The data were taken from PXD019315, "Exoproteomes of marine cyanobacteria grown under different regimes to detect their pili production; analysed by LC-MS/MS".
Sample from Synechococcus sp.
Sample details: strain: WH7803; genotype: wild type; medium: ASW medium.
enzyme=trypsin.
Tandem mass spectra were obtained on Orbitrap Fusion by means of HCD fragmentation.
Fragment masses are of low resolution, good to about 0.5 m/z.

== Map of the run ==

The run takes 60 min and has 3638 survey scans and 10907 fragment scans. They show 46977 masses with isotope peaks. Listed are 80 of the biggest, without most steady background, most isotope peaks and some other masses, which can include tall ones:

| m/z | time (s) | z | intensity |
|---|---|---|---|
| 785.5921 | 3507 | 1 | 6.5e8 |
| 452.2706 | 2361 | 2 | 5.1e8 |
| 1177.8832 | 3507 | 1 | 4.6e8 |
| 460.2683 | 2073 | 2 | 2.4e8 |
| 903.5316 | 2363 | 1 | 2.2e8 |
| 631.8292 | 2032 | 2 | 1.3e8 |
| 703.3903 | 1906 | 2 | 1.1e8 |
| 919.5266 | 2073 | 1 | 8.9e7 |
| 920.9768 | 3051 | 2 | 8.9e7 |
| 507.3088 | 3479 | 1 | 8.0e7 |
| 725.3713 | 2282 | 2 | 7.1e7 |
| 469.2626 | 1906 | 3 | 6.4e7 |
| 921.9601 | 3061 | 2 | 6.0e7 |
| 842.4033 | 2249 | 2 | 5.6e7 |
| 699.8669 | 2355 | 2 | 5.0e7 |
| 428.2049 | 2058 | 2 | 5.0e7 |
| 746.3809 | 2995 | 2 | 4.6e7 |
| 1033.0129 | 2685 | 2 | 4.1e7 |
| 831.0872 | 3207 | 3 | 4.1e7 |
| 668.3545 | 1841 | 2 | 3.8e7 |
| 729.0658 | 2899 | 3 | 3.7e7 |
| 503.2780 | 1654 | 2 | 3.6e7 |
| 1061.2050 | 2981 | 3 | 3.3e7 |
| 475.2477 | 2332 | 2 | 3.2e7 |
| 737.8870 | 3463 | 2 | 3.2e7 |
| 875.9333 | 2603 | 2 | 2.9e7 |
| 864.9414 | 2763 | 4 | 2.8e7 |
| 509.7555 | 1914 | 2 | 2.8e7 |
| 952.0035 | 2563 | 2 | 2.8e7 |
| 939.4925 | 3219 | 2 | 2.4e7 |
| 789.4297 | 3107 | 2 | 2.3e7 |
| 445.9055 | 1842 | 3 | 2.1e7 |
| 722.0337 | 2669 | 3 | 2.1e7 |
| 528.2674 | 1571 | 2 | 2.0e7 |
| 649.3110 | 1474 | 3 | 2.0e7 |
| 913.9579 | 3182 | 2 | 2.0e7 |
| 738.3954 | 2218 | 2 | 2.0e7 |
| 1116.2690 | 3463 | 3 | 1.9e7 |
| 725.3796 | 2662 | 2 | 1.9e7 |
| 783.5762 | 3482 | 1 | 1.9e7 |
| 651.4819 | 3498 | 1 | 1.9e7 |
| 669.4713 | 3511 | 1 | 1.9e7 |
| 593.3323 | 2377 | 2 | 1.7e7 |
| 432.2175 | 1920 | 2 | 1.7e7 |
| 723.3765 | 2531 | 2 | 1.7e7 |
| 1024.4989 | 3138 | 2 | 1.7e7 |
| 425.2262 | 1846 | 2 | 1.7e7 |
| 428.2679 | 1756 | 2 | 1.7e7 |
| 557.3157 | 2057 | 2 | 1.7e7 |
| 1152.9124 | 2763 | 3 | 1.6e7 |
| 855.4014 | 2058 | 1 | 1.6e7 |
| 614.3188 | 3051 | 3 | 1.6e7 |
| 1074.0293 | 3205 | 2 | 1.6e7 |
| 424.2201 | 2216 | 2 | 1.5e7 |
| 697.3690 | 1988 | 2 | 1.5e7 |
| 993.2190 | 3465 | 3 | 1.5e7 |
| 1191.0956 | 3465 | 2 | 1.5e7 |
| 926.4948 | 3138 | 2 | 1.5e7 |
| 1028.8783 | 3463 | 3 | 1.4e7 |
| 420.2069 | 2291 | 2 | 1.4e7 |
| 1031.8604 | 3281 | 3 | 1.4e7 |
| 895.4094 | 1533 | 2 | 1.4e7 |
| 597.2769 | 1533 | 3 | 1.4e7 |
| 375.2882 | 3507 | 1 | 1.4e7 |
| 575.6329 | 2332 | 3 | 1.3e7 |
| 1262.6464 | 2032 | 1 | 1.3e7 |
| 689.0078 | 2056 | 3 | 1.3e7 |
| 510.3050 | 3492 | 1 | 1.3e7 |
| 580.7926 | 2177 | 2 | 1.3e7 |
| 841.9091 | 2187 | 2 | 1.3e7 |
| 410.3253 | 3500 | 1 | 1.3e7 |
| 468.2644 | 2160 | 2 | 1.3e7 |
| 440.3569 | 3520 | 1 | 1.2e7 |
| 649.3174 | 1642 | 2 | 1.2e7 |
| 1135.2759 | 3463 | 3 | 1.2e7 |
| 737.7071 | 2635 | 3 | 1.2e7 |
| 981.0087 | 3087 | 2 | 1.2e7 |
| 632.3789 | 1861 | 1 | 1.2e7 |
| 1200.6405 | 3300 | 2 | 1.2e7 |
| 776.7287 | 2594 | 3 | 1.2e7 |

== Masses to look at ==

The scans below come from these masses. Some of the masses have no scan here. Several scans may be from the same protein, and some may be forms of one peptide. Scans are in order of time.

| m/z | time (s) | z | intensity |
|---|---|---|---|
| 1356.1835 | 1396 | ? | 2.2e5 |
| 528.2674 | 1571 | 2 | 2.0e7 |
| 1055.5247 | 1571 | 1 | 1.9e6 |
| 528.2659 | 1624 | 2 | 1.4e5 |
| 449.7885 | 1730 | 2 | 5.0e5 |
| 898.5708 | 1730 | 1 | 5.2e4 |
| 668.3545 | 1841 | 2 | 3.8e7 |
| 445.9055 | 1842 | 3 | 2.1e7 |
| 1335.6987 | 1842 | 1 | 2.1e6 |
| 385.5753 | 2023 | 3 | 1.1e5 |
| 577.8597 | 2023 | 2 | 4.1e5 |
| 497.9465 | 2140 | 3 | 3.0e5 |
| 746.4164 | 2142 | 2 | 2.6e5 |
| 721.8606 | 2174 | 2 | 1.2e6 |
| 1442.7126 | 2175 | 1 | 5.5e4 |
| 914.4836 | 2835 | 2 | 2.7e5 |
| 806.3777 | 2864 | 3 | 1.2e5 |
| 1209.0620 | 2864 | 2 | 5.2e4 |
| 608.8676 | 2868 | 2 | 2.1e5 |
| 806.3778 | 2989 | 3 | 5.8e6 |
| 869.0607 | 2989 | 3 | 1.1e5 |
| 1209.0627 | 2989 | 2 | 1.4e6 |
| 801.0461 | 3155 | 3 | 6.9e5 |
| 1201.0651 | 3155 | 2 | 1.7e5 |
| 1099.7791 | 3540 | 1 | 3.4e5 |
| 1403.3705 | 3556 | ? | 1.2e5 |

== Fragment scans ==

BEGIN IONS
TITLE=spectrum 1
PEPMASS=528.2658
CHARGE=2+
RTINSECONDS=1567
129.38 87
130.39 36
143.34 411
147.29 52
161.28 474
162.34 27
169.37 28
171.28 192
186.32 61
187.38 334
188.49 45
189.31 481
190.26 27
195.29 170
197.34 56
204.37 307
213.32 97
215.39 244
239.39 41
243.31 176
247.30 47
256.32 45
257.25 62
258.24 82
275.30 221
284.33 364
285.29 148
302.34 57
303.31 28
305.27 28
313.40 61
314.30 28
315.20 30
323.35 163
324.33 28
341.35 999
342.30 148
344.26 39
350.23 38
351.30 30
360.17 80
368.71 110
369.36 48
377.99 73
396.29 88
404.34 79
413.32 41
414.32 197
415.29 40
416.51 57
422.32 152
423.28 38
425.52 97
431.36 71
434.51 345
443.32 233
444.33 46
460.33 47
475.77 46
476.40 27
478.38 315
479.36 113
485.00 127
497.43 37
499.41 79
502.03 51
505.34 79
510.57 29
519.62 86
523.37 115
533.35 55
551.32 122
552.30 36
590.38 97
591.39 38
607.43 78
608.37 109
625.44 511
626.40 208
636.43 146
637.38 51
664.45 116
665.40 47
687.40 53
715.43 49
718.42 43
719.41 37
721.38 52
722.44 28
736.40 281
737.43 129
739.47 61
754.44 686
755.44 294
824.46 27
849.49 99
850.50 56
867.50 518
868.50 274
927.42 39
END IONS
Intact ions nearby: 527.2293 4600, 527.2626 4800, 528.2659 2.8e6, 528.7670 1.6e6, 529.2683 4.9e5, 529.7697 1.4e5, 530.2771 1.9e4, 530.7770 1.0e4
Best match: STLEFHHGK (confidence 0.99)
Marked peaks: y3 = 341.35, y6 = 754.44, y7 = 867.50, y5 = 625.44, b2 = 189.31, a2 = 161.28, b3-H2O = 284.33, y7^2 = 434.51, y4 = 478.38, y2 = 204.37, y6+i = 755.44, y7+i = 868.50, y5+i = 626.40, b2-H2O = 171.28, y3-H2O = 323.35, y8^2 = 485.00, y4+i = 479.36, y5-NH3 = 608.37, prec-H2O^2 = 519.62, y5-H2O = 607.43, b4 = 431.36, y2-H2O = 186.32, b3 = 302.34, y1 = 147.29, b6 = 715.43, b4-H2O = 413.32

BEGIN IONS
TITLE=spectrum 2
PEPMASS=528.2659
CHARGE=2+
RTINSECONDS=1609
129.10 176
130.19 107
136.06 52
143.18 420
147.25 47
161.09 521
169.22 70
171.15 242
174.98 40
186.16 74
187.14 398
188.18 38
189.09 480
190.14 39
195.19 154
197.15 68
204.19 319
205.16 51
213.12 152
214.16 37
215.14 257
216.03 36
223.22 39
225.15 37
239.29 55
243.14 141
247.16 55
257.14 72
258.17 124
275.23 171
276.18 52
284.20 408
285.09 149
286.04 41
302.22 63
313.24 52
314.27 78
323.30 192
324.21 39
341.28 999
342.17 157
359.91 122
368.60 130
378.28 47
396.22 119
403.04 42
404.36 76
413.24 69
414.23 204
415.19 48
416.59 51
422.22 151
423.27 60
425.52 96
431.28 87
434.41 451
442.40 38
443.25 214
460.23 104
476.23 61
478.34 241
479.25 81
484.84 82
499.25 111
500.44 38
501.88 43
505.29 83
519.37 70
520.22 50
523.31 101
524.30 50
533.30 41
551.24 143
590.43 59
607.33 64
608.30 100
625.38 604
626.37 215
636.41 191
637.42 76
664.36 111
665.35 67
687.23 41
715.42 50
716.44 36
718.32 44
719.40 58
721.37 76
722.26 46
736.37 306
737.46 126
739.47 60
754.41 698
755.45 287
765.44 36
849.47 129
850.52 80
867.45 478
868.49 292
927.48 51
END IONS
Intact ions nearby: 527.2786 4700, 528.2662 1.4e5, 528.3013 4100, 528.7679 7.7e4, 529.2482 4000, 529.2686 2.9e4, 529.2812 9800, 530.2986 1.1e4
The same precursor as scan 1. The peaks in common include that scan's y2, y3, y4, y5, y6, y7, y7^2 and y8^2.
Best match: STLEFHHGK (confidence 0.99)
Marked peaks: y3 = 341.28, y6 = 754.41, y5 = 625.38, a2 = 161.09, b2 = 189.09, y7 = 867.45, y7^2 = 434.41, b3-H2O = 284.20, y2-NH3 = 187.14, y2 = 204.19, y7+i = 868.49, y6+i = 755.45, b2-H2O = 171.15, y4 = 478.34, y5+i = 626.37, y3-H2O = 323.30, y1-H2O = 129.10, y7-H2O = 849.47, y5-NH3 = 608.30, b4 = 431.28, y8^2 = 484.84, y4+i = 479.25, y2-H2O = 186.16, b4-H2O = 413.24, y5-H2O = 607.33, b3 = 302.22, y5^2 = 313.24, b6 = 715.42, y1 = 147.25

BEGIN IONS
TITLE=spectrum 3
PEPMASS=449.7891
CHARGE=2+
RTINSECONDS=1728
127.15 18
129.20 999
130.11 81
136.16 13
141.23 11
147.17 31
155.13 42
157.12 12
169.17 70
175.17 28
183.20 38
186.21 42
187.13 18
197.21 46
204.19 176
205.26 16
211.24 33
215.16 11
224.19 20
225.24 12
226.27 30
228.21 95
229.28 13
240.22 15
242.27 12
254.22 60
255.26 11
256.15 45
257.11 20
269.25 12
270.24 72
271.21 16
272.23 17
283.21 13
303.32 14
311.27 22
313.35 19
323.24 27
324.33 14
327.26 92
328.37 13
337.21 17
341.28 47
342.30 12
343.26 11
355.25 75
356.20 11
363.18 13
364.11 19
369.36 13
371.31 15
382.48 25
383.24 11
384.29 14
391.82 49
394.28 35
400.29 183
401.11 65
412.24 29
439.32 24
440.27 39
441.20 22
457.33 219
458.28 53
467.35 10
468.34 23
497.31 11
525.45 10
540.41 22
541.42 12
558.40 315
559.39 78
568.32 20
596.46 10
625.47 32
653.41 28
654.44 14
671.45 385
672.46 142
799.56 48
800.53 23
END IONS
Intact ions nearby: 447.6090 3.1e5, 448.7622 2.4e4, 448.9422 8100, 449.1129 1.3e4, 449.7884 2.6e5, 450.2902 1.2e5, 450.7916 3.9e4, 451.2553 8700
Best match: VKITGPVGK (confidence 0.99)
Marked peaks: y1-H2O = 129.20, y7 = 671.45, y6 = 558.40, y5 = 457.33, y4 = 400.29, y2 = 204.19, y7+i = 672.46, b2 = 228.21, y7-H2O^2 = 327.26, y6+i = 559.39, y4+i = 401.11, y5+i = 458.28, y8 = 799.56, b3 = 341.28, y2-H2O = 186.21, y5-NH3 = 440.27, b2-NH3 = 211.24, y1 = 147.17, y7-H2O = 653.41, b3-H2O = 323.24, y5-H2O = 439.32, y8+i = 800.53, y6-H2O = 540.41

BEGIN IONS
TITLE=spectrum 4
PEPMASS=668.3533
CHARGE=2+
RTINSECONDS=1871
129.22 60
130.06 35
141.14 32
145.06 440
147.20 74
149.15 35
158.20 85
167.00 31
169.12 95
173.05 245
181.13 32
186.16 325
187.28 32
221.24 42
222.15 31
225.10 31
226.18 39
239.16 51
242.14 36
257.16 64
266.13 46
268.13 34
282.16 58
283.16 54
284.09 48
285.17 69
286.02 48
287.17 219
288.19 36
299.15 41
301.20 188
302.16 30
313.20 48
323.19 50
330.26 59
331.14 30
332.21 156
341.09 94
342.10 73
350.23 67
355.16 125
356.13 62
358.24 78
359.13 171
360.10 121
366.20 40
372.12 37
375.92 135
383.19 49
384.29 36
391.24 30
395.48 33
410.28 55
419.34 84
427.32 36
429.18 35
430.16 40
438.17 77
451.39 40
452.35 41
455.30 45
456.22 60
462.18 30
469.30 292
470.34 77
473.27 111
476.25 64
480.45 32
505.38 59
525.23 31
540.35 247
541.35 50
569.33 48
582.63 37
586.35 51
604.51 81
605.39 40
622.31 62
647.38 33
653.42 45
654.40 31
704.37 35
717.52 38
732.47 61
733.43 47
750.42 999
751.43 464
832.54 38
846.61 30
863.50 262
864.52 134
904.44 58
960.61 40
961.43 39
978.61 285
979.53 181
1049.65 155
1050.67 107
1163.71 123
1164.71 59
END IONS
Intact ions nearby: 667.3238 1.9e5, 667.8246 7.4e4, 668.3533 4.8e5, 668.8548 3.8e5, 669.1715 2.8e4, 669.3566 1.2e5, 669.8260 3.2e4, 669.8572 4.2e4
Best match: TANADLPLAHGQK (confidence 0.99)
Marked peaks: y7 = 750.42, y7+i = 751.43, a2 = 145.06, y4 = 469.30, y9 = 978.61, y8 = 863.50, y5 = 540.35, b2 = 173.05, b3 = 287.17, y9+i = 979.53, y3 = 332.21, y10 = 1049.65, y7^2 = 375.92, y8+i = 864.52, y11 = 1163.71, b5 = 473.27, y10+i = 1050.67, b4-NH3 = 341.09, b4 = 358.24, y4+i = 470.34, y1 = 147.20, y7-H2O = 732.47, b5-NH3 = 456.22, y11+i = 1164.71, a4 = 330.26, b6 = 586.35, y5+i = 541.35, b6-NH3 = 569.33, b5-H2O = 455.30, y6 = 653.42, y9-H2O = 960.61

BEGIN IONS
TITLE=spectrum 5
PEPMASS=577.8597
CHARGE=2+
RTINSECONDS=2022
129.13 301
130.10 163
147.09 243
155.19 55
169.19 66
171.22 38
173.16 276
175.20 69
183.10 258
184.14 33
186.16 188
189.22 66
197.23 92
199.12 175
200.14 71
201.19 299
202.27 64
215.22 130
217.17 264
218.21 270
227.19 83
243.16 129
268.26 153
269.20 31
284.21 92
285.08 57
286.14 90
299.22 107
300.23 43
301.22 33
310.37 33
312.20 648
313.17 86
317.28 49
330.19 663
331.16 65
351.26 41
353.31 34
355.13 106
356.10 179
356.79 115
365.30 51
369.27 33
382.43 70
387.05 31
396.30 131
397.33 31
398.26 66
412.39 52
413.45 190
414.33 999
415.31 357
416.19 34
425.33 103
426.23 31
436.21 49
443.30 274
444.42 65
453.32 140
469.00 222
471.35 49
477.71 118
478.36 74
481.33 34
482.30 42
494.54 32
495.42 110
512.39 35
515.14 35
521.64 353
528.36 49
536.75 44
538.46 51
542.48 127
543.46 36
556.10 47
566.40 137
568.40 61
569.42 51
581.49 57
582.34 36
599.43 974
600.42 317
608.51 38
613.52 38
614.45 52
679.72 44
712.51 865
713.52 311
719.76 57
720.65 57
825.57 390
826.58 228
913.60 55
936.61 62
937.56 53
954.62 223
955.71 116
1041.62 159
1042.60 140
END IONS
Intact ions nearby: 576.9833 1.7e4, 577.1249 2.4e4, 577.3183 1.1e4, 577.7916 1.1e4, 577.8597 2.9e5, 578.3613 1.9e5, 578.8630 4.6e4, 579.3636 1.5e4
Best match: LSELLGKPVAK (confidence 0.99)
Marked peaks: y4 = 414.33, y6 = 599.43, y7 = 712.51, b3 = 330.19, b3-H2O = 312.20, y8 = 825.57, y4+i = 415.31, y10^2 = 521.64, y6+i = 600.42, y7+i = 713.52, y1-H2O = 129.13, b2 = 201.19, a2 = 173.16, b4 = 443.30, y2 = 218.21, b2-H2O = 183.10, y1 = 147.09, y8+i = 826.58, y9 = 954.62, y8^2 = 413.45, y10 = 1041.62, y4-H2O = 396.30, y5 = 542.48, y9+i = 955.71, y7^2 = 356.79, y3-H2O = 299.22, b4-H2O = 425.33, b4+i = 444.42, y9-H2O = 936.61, b5-H2O = 538.46, a5 = 528.36, y3 = 317.28, b6 = 613.52, y5+i = 543.46, b4-H2O+i = 426.23

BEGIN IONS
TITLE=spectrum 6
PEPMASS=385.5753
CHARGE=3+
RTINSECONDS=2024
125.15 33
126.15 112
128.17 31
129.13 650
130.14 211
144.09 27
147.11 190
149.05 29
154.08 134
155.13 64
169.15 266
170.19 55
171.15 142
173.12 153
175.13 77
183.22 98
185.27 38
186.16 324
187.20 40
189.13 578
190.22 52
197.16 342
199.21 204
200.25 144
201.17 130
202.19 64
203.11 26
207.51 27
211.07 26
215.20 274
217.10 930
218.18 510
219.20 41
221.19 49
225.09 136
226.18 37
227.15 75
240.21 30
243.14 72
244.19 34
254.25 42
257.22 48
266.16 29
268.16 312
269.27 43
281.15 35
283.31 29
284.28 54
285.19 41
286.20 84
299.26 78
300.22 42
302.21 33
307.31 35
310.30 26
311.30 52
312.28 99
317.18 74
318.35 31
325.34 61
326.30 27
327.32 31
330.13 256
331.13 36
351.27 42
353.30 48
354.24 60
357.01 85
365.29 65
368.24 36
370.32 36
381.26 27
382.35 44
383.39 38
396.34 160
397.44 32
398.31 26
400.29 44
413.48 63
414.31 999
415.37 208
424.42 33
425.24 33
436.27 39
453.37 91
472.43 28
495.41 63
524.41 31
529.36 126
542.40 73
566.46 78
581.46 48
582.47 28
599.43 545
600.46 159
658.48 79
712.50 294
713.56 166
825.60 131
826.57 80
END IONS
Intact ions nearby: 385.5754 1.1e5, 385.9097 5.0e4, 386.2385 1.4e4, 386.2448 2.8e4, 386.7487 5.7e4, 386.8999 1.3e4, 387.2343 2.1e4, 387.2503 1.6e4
Same neutral mass as scan 5, at another charge and at about the same time. Recurring here: that scan's y2, y3, y4, y5, y6, y7, y7^2 and y8.
Best match: LSELLGKPVAK (confidence 0.99)
Marked peaks: y4 = 414.31, y1-H2O = 129.13, y6 = 599.43, y2 = 218.18, y7 = 712.50, b3 = 330.13, y4+i = 415.37, y1 = 147.11, y7+i = 713.56, y4-H2O = 396.34, y6+i = 600.46, a2 = 173.12, y8 = 825.60, b3-H2O = 312.28, b2-H2O = 183.22, y7^2 = 357.01, y8+i = 826.57, y3 = 317.18, y5 = 542.40, a3 = 302.21, y4-H2O+i = 397.44

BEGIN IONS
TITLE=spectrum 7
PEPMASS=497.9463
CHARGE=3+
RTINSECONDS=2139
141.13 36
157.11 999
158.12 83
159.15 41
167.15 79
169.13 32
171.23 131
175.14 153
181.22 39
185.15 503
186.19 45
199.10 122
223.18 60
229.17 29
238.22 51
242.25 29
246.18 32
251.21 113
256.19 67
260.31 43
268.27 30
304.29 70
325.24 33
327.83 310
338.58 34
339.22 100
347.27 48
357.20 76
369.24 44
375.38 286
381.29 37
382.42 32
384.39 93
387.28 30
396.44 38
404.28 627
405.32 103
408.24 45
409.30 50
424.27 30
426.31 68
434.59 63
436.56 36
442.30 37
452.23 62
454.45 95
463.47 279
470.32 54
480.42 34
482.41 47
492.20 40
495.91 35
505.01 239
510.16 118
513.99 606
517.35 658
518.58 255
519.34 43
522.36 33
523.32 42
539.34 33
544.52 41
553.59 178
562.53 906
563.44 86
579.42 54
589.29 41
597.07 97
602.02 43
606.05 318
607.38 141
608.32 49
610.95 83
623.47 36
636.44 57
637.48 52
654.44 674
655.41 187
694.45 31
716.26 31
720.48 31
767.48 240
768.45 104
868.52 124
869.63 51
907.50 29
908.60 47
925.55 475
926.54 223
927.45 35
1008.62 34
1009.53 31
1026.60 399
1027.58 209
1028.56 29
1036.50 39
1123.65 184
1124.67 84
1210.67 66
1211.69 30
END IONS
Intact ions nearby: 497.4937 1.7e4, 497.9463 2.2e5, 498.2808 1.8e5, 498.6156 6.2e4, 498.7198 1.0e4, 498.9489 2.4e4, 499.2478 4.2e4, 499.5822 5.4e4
Best match: LAPSPTGTLHIGTAR (confidence 0.99)
Marked peaks: y1-H2O or a2 = 157.11, y11^2 = 562.53, y6 = 654.44, y5 = 517.35, y4 = 404.28, y10^2 = 513.99, b2 = 185.15, y9 = 925.55, y10 = 1026.60, y12^2 = 606.05, y6^2 = 327.83, y7-H2O^2 or y11^3 = 375.38, y9^2 = 463.47, y7 = 767.48, y10-H2O^2 = 505.01, y9+i = 926.54, y10+i = 1027.58, y6+i = 655.41, y11 = 1123.65, y1 = 175.14, y8 = 868.52, y7+i = 768.45, y4+i = 405.32, y12-H2O^2 = 597.07, y9-H2O^2 or y14-H2O^3 = 454.45, y7^2 = 384.39, y11+i = 1124.67, b2-H2O = 167.15, y12 = 1210.67, y8+i = 869.63, y3 = 347.27, b4 = 369.24, y10-H2O = 1008.62, y2 = 246.18, y4-NH3 = 387.28, y12+i = 1211.69, y2-NH3 = 229.17

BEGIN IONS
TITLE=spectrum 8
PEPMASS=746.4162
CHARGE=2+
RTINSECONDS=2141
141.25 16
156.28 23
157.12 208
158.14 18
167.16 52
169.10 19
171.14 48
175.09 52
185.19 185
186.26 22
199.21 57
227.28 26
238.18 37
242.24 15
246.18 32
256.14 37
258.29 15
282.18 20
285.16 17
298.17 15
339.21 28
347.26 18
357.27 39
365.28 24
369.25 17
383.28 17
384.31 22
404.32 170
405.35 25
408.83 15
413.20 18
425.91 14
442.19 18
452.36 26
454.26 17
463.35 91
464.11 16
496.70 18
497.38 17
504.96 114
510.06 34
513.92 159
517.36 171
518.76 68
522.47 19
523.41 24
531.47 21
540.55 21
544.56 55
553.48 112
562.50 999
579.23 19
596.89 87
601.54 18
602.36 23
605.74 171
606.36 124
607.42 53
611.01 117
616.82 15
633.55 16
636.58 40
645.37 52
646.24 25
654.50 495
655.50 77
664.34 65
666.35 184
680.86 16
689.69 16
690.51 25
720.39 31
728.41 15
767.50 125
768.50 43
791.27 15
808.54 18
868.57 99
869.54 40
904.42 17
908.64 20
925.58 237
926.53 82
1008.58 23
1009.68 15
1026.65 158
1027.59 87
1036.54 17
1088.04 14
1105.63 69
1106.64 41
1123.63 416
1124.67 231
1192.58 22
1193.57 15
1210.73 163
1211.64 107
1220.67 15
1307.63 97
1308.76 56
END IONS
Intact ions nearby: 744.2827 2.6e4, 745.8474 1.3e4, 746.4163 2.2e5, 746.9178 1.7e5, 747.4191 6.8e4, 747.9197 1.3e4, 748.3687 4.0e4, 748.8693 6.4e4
The same neutral mass as scan 7, at another charge and at about the same time. Recurring here: that scan's y9, y9^2, y10, y10^2, y11, y11^2, y12 and y12^2.
Best match: LAPSPTGTLHIGTAR (confidence 0.99)
Marked peaks: y11^2 = 562.50, y6 = 654.50, y11 = 1123.63, y9 = 925.58, y11+i = 1124.67, y1-H2O or a2 = 157.12, b2 = 185.19, y5 = 517.36, y12^2 = 605.74, y4 = 404.32, y12 = 1210.73, y10^2 = 513.92, y10 = 1026.65, y7 = 767.50, b7-H2O = 606.36, y10-H2O^2 = 504.96, y11-H2O^2 = 553.48, y12+i = 1211.64, y8 = 868.57, y13 = 1307.63, y9^2 = 463.35, y12-H2O^2 = 596.89, y10+i = 1027.59, y9+i = 926.53, y6+i = 655.50, y11-H2O = 1105.63, y13+i = 1308.76, b7-H2O+i = 607.42, y1 = 175.09, b2-H2O = 167.16, y7+i = 768.50, y8+i = 869.54, y2 = 246.18, y4+i = 405.35, y10-H2O = 1008.58, y7^2 = 384.31, b3 = 282.18, y9-NH3 = 908.64, y3 = 347.26

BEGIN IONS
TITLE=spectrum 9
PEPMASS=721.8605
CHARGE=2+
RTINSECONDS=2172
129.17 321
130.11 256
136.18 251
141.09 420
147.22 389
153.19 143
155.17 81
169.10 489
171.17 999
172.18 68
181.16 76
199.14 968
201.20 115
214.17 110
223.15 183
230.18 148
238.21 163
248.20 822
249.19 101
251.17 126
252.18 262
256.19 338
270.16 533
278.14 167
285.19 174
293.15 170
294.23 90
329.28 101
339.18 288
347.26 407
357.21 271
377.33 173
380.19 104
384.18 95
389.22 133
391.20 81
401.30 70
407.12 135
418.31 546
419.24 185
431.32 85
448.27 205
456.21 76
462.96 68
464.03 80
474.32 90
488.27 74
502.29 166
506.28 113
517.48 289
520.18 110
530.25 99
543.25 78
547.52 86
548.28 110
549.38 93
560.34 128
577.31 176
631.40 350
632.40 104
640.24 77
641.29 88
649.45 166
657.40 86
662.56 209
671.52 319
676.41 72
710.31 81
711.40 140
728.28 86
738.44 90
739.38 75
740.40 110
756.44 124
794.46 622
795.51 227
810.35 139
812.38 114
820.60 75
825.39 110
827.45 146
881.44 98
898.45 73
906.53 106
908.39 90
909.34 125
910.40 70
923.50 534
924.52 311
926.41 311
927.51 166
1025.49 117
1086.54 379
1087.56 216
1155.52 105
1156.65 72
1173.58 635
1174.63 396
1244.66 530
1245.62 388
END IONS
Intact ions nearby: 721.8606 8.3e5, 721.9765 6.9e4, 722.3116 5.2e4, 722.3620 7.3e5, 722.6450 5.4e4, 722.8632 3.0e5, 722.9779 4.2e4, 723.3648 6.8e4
Best match: TPASYEYNVAVTK (confidence 0.99)
Marked peaks: a2 = 171.17, b2 = 199.14, y2 = 248.20, y10 = 1173.58, y7 = 794.46, y4 = 418.31, y8 = 923.50, b3 = 270.16, y11 = 1244.66, y3 = 347.26, y10+i = 1174.63, y1 = 147.22, y11+i = 1245.62, y9 = 1086.54, y6 = 631.40, y1-H2O = 129.17, y12^2 = 671.52, y8+i = 924.52, b8 = 926.41, y5 = 517.48, b4-H2O = 339.18, b4 = 357.21, b3-H2O = 252.18, imm Y = 136.18, y7+i = 795.51, y9+i = 1087.56, y4+i = 419.24, b8+i = 927.51, b5-H2O = 502.29, b6 = 649.45, y2-H2O = 230.18, b8-NH3 = 909.34, b9 = 1025.49, b7 = 812.38, b5 = 520.18, y8-NH3 = 906.53, y6+i = 632.40, y3-H2O or a4 = 329.28, b8-H2O = 908.39, b2-H2O = 181.16, a8 = 898.45, y4-NH3 = 401.30, b8-NH3+i = 910.40

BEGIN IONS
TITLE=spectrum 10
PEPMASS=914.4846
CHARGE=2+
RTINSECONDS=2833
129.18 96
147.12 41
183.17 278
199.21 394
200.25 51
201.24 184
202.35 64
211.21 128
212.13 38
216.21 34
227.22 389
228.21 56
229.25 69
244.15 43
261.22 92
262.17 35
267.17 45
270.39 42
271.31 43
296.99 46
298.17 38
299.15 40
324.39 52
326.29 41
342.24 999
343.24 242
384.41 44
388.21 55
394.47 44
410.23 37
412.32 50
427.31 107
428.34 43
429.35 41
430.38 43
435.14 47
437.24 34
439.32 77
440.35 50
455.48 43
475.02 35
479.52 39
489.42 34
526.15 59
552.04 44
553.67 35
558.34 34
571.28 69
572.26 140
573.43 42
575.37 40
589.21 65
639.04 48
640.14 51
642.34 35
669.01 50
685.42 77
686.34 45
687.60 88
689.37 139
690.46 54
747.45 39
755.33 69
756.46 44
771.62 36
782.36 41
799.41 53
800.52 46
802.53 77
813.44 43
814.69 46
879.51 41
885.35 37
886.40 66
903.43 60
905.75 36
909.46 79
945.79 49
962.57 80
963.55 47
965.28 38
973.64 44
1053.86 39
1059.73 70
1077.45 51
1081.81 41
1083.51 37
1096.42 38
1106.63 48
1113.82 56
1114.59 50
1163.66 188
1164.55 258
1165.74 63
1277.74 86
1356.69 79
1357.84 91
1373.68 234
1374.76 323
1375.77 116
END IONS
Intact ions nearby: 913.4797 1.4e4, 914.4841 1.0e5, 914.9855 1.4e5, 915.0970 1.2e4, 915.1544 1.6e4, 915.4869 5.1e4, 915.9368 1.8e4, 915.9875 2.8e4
Best match: LIDIPISNC[Carbamidomethyl]INSNINK (confidence 0.99)
Marked peaks: b3 = 342.24, a2 = 199.21, b2 = 227.22, y12 = 1373.68, y10 = 1163.66, y6 = 689.37, a4 = 427.31, y1-H2O = 129.18, y2 = 261.22, y12^2 = 687.60, y8 = 962.57, y12-NH3 = 1356.69, y7 = 802.53, y6+i = 690.46, y8+i = 963.55, y2-NH3 = 244.15, y1 = 147.12, y5 = 575.37, y5-NH3 = 558.34, b4-H2O = 437.24

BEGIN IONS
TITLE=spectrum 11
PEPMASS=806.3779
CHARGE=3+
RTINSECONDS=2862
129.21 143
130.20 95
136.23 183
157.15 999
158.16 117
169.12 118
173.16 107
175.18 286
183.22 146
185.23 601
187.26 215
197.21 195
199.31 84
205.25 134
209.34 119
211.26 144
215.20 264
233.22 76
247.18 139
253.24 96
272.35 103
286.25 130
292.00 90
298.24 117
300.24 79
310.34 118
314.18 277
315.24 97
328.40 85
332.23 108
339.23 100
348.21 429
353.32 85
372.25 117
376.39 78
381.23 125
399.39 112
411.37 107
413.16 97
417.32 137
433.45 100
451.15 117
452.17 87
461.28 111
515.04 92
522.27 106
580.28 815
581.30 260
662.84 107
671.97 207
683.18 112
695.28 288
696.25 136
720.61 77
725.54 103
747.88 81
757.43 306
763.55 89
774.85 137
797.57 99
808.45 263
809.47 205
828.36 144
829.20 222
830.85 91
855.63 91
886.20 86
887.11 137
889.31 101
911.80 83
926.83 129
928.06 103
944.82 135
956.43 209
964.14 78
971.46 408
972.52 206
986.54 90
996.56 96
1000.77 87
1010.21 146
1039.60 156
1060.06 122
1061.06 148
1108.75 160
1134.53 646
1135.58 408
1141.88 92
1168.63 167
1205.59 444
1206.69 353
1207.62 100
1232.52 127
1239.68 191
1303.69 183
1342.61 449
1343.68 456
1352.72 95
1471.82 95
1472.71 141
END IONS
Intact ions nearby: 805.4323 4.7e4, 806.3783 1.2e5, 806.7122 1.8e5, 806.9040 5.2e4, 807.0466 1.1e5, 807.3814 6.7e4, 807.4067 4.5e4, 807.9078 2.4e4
Best match: ALLTM[Oxidation]DVWEHAYYLDYQNR (confidence 0.95)
Marked peaks: a2 or y1-H2O = 157.15, y4 = 580.28, y8 = 1134.53, b2 = 185.23, y10+i = 1343.68, y10 = 1342.61, y9 = 1205.59, y5^2 = 348.21, y7 = 971.46, y8+i = 1135.58, y9+i = 1206.69, y5 = 695.28, y1 = 175.18, y6 = 808.45, y4+i = 581.30, y10^2 = 671.97, y7+i = 972.52, y15^2 = 1010.21, y3 = 417.32, y5+i = 696.25, b4-H2O = 381.23, y3^2 = 209.34, b3 = 298.24, y11 = 1471.82

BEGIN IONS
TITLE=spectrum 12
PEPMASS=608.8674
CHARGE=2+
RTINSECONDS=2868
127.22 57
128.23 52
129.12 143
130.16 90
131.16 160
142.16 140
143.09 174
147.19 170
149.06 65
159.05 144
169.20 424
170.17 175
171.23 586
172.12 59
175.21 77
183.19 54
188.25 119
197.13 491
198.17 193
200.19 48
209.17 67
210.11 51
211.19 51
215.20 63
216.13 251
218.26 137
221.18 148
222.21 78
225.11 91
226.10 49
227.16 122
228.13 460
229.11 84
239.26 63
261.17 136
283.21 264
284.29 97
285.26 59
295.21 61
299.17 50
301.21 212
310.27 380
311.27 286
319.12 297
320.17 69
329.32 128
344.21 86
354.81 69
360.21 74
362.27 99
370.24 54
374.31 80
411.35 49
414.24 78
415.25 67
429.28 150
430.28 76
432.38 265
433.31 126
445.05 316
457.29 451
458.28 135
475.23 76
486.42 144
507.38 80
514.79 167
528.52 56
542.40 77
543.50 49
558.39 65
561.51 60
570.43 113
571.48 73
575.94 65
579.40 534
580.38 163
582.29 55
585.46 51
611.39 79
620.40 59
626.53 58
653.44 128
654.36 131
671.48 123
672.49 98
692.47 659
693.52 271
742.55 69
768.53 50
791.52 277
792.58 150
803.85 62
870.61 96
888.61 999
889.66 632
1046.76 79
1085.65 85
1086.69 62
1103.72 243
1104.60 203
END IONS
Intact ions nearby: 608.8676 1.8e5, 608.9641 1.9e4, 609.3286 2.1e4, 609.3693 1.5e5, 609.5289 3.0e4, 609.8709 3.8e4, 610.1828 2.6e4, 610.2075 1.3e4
Best match: LGGTPVIFLTAK (confidence 0.99)
Marked peaks: y8 = 888.61, y6 = 692.47, y8+i = 889.66, b2 = 171.23, y5 = 579.40, b3 = 228.13, y8^2 = 445.05, y3 = 319.12, y7 = 791.52, y6+i = 693.52, y4 = 432.38, y11 = 1103.72, a4 or y3-H2O = 301.21, y11+i = 1104.60, a2 = 143.09, y1 = 147.19, y5+i = 580.38, y7+i = 792.58, y1-H2O = 129.12, y2 = 218.26, b4 = 329.32, y8-H2O or a9 = 870.61, y11-H2O = 1085.65, b6-H2O = 507.38, y10 = 1046.76, y4-H2O = 414.24, b7-H2O = 620.40

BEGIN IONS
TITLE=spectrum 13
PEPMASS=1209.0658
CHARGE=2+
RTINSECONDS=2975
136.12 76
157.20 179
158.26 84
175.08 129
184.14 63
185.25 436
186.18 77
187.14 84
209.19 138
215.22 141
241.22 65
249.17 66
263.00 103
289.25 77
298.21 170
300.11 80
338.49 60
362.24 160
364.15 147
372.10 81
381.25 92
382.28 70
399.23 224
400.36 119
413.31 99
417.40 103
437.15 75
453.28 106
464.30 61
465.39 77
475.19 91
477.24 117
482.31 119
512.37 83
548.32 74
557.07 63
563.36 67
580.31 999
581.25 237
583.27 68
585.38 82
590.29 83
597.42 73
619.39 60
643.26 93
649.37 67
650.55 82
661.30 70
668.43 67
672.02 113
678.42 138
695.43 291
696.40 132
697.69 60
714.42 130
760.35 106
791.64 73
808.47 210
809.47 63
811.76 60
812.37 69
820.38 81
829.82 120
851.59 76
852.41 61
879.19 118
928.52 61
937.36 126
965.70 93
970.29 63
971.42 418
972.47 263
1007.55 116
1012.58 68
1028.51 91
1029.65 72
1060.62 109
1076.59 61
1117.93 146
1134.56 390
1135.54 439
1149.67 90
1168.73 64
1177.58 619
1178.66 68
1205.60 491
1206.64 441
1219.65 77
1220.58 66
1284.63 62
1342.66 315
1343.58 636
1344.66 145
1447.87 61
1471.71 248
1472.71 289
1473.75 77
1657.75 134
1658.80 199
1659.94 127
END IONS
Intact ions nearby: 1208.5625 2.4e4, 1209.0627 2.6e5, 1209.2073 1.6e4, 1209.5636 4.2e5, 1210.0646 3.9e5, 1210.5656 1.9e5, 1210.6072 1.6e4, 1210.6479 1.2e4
Same neutral mass as scan 11, at another charge, but 2 min later. The peaks in common include scan 11's y5, y6, y7, y8, y9, y10, y10^2 and y11.
Best match: ALLTM[Oxidation]DVWEHAYYLDYQNR (confidence 0.99)
Marked peaks: y4 = 580.31, y9 = 1205.60, y9+i = 1206.64, b2 = 185.25, y7 = 971.42, y8 = 1134.56, y10 = 1342.66, y5 = 695.43, y7+i = 972.47, y11 = 1471.71, y4+i = 581.25, b4 or y3-H2O = 399.23, y6 = 808.47, a2 = 157.20, b3 = 298.21, y5-NH3 = 678.42, y12 = 1657.75, y5+i = 696.40, y1 = 175.08, y13^2 = 879.19, y10^2 = 672.02, y16^2 = 1060.62, b7 = 760.35, y3 = 417.40, b6-H2O = 643.26, b4-H2O = 381.25, y12-H2O^2 = 820.38, y2 = 289.25, imm Y = 136.12, b6 = 661.30, y4-NH3 = 563.36, y6+i = 809.47, b8-H2O = 928.52

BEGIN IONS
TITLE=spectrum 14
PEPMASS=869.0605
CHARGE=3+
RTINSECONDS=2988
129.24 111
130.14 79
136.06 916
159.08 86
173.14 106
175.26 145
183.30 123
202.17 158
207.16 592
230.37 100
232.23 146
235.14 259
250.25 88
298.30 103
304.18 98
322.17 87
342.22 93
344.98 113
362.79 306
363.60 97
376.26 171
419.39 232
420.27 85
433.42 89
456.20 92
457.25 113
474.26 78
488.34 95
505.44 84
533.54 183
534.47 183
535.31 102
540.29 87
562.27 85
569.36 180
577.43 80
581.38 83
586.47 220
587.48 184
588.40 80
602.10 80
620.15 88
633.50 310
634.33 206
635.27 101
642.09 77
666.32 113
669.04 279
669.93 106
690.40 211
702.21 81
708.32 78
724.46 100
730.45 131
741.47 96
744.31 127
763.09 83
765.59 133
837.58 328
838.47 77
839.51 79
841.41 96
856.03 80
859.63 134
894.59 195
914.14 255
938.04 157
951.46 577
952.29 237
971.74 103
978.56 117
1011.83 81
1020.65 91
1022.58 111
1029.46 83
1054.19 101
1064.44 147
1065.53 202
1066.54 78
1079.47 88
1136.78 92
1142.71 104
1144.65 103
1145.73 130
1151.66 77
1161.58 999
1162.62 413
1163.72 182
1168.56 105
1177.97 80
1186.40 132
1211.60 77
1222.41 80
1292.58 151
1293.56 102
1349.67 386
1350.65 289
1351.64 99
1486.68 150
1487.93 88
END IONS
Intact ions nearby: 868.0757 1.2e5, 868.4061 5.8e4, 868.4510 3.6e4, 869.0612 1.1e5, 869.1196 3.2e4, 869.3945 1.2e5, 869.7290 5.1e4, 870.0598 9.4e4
Best match: YASNLDDGPWHGMPLGGFGAGC[Carbamidomethyl]LGR (confidence 0.99)
Marked peaks: y12 = 1161.58, imm Y = 136.06, a2 = 207.16, y10 = 951.46, y12+i = 1162.62, y14 = 1349.67, y6 = 633.50, y14+i = 1350.65, b2 = 235.14, y18^2 = 914.14, y10+i = 952.29, y7 = 690.40, y9 = 894.59, y13 = 1292.58, y15 = 1486.68, y11 = 1064.44, y2 = 232.23, y1 = 175.26, y23^2 = 1186.40, b20^2 = 1022.58, y3^2 = 173.14, y22^2 = 1142.71, y19^2 = 971.74, y12-NH3 = 1144.65, y13+i = 1293.56, b3-H2O = 304.18, b3 = 322.17, imm W = 159.08, y5 = 562.27, y4 = 505.44, y12^2 = 581.38, y19-H2O^3 = 642.09

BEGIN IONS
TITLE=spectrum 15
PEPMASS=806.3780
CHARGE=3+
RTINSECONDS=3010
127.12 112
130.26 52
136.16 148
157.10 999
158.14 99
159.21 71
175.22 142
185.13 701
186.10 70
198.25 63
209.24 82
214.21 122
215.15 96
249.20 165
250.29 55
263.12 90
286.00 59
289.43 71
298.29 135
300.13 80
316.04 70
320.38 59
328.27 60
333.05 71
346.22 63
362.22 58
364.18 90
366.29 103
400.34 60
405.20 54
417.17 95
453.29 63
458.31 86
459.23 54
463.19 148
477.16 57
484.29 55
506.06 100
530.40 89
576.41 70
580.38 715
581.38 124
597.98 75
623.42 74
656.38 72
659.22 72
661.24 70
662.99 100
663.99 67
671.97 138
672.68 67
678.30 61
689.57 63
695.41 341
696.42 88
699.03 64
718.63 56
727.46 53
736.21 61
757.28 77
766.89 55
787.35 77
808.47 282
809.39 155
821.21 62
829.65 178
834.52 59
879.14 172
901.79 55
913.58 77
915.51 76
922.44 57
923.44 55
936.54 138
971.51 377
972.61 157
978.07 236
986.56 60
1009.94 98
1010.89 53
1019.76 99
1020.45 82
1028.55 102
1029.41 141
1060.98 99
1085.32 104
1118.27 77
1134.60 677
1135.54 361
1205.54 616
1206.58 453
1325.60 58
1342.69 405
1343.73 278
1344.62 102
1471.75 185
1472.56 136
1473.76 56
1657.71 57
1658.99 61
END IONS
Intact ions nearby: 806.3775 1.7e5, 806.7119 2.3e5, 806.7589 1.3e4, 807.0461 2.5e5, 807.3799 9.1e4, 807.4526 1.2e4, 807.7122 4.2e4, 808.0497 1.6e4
The same precursor as scan 11, but 2 min later. The peaks in common include that scan's y6, y7, y8, y9, y10, y10^2, y11 and y15^2.
Best match: ALLTM[Oxidation]DVWEHAYYLDYQNR (confidence 0.99)
Marked peaks: y1-H2O or a2 = 157.10, y4 = 580.38, b2 = 185.13, y8 = 1134.60, y9 = 1205.54, y9+i = 1206.58, y10 = 1342.69, y7 = 971.51, y8+i = 1135.54, y5 = 695.41, y6 = 808.47, y10+i = 1343.73, y11 = 1471.75, y12^2 = 829.65, y13^2 = 879.14, y7+i = 972.61, y6+i = 809.39, imm Y = 136.16, y1 = 175.22, y10^2 = 671.97, y14^2 = 936.54, y11+i = 1472.56, b3 = 298.29, y4+i = 581.38, y10-H2O^2 = 662.99, y15^2 = 1009.94, y3 = 417.17, y5+i = 696.42, y3^2 = 209.24, b10-H2O^2 = 597.98, y5-NH3 = 678.30, y3-NH3 = 400.34, y12 = 1657.71, y11-H2O^2 = 727.46

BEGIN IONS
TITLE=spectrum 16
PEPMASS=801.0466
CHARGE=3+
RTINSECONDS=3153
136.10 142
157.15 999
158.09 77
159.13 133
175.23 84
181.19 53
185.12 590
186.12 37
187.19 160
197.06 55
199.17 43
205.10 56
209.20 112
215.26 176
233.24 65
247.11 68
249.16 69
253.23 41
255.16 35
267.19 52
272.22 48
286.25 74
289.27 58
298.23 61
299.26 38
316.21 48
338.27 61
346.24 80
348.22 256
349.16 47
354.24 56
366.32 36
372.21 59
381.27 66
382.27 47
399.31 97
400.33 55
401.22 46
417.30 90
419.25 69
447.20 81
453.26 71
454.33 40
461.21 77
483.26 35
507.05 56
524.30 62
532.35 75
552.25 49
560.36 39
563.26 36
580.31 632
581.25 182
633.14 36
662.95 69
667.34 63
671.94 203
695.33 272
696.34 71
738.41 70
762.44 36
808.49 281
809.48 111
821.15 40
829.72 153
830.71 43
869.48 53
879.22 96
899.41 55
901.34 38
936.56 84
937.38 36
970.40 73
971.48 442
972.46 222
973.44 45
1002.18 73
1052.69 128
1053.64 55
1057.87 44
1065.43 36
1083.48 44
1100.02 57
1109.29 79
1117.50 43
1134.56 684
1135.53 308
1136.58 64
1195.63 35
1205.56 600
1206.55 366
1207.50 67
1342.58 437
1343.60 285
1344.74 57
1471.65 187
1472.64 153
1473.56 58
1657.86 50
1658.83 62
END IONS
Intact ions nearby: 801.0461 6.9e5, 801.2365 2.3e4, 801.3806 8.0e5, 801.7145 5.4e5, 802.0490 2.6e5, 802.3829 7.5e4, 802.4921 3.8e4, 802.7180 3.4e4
Relative to scan 11, the neutral mass is about 15.99 Da lighter. The peaks in common include that scan's y5^2, y6, y7, y8, y9, y10, y10^2 and y11. Shifted by that mass, divided by the ion's charge: scan 11's y15^2 to 1002.18.
Best match: ALLTMDVWEHAYYLDYQNR (confidence 0.99)
Marked peaks: a2 or y1-H2O = 157.15, y8 = 1134.56, y4 = 580.31, y9 = 1205.56, b2 = 185.12, y7 = 971.48, y10 = 1342.58, y9+i = 1206.55, y8+i = 1135.53, y10+i = 1343.60, y6 = 808.49, y5 = 695.33, y5^2 = 348.22, y7+i = 972.46, y10^2 = 671.94, y11 = 1471.65, y4+i = 581.25, y12^2 = 829.72, y11+i = 1472.64, imm Y = 136.10, imm W = 159.13, y16^2 = 1052.69, y3^2 = 209.20, y6+i = 809.48, b4 = 399.31, y13^2 = 879.22, y3 = 417.30, y14^2 = 936.56, y1 = 175.23, y15^2 = 1002.18, y5+i = 696.34, b4-H2O = 381.27, y12+i = 1658.83, b3 = 298.23, y2 = 289.27, y12 = 1657.86, y2-NH3 = 272.22, y8-NH3 = 1117.50, y4-NH3 = 563.26

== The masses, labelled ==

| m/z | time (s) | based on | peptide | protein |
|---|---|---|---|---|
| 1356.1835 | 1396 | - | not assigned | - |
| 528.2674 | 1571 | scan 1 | STLEFHHGK | Superoxide dismutase (A0A2P7ED68) |
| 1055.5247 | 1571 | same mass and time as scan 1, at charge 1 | STLEFHHGK | Superoxide dismutase (A0A2P7ED68) |
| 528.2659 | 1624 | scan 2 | STLEFHHGK | Superoxide dismutase (A0A2P7ED68) |
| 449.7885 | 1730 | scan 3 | VKITGPVGK | - |
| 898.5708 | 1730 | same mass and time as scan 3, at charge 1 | VKITGPVGK | - |
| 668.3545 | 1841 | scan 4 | TANADLPLAHGQK | Superoxide dismutase (A0A2P7ED68) |
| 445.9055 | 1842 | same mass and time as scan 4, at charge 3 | TANADLPLAHGQK | Superoxide dismutase (A0A2P7ED68) |
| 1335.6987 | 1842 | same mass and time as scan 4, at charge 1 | TANADLPLAHGQK | Superoxide dismutase (A0A2P7ED68) |
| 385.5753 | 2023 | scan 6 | LSELLGKPVAK | - |
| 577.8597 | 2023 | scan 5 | LSELLGKPVAK | - |
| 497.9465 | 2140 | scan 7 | LAPSPTGTLHIGTAR | - |
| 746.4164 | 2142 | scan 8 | LAPSPTGTLHIGTAR | - |
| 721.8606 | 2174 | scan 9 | TPASYEYNVAVTK | - |
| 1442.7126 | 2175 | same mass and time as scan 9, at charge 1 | TPASYEYNVAVTK | - |
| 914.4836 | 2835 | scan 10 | LIDIPISNC[Carbamidomethyl]INSNINK | - |
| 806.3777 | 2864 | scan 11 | ALLTM[Oxidation]DVWEHAYYLDYQNR | Superoxide dismutase (A0A2P7ED68) |
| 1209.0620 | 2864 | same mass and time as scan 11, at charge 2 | ALLTM[Oxidation]DVWEHAYYLDYQNR | Superoxide dismutase (A0A2P7ED68) |
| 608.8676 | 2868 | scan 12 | LGGTPVIFLTAK | - |
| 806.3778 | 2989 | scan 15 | ALLTM[Oxidation]DVWEHAYYLDYQNR | Superoxide dismutase (A0A2P7ED68) |
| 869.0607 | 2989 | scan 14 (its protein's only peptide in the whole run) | YASNLDDGPWHGMPLGGFGAGC[Carbamidomethyl]LGR | Bile acid beta-glucosidase (A0ABT6F0K3) (rests on one peptide) |
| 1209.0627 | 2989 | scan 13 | ALLTM[Oxidation]DVWEHAYYLDYQNR | Superoxide dismutase (A0A2P7ED68) |
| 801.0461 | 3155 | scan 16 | ALLTMDVWEHAYYLDYQNR | Superoxide dismutase (A0A2P7ED68) |
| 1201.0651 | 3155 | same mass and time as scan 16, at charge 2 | ALLTMDVWEHAYYLDYQNR | Superoxide dismutase (A0A2P7ED68) |
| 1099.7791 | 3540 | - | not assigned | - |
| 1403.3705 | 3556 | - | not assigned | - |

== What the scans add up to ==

- Scans 1, 2, 4, 11, 13, 15 and 16: 3 peptides of Superoxide dismutase (C7K08_09445, A0A2P7ED68, Synechococcus lacustris). These scans cover residues 22-30 and 143-174 of its 199 residues.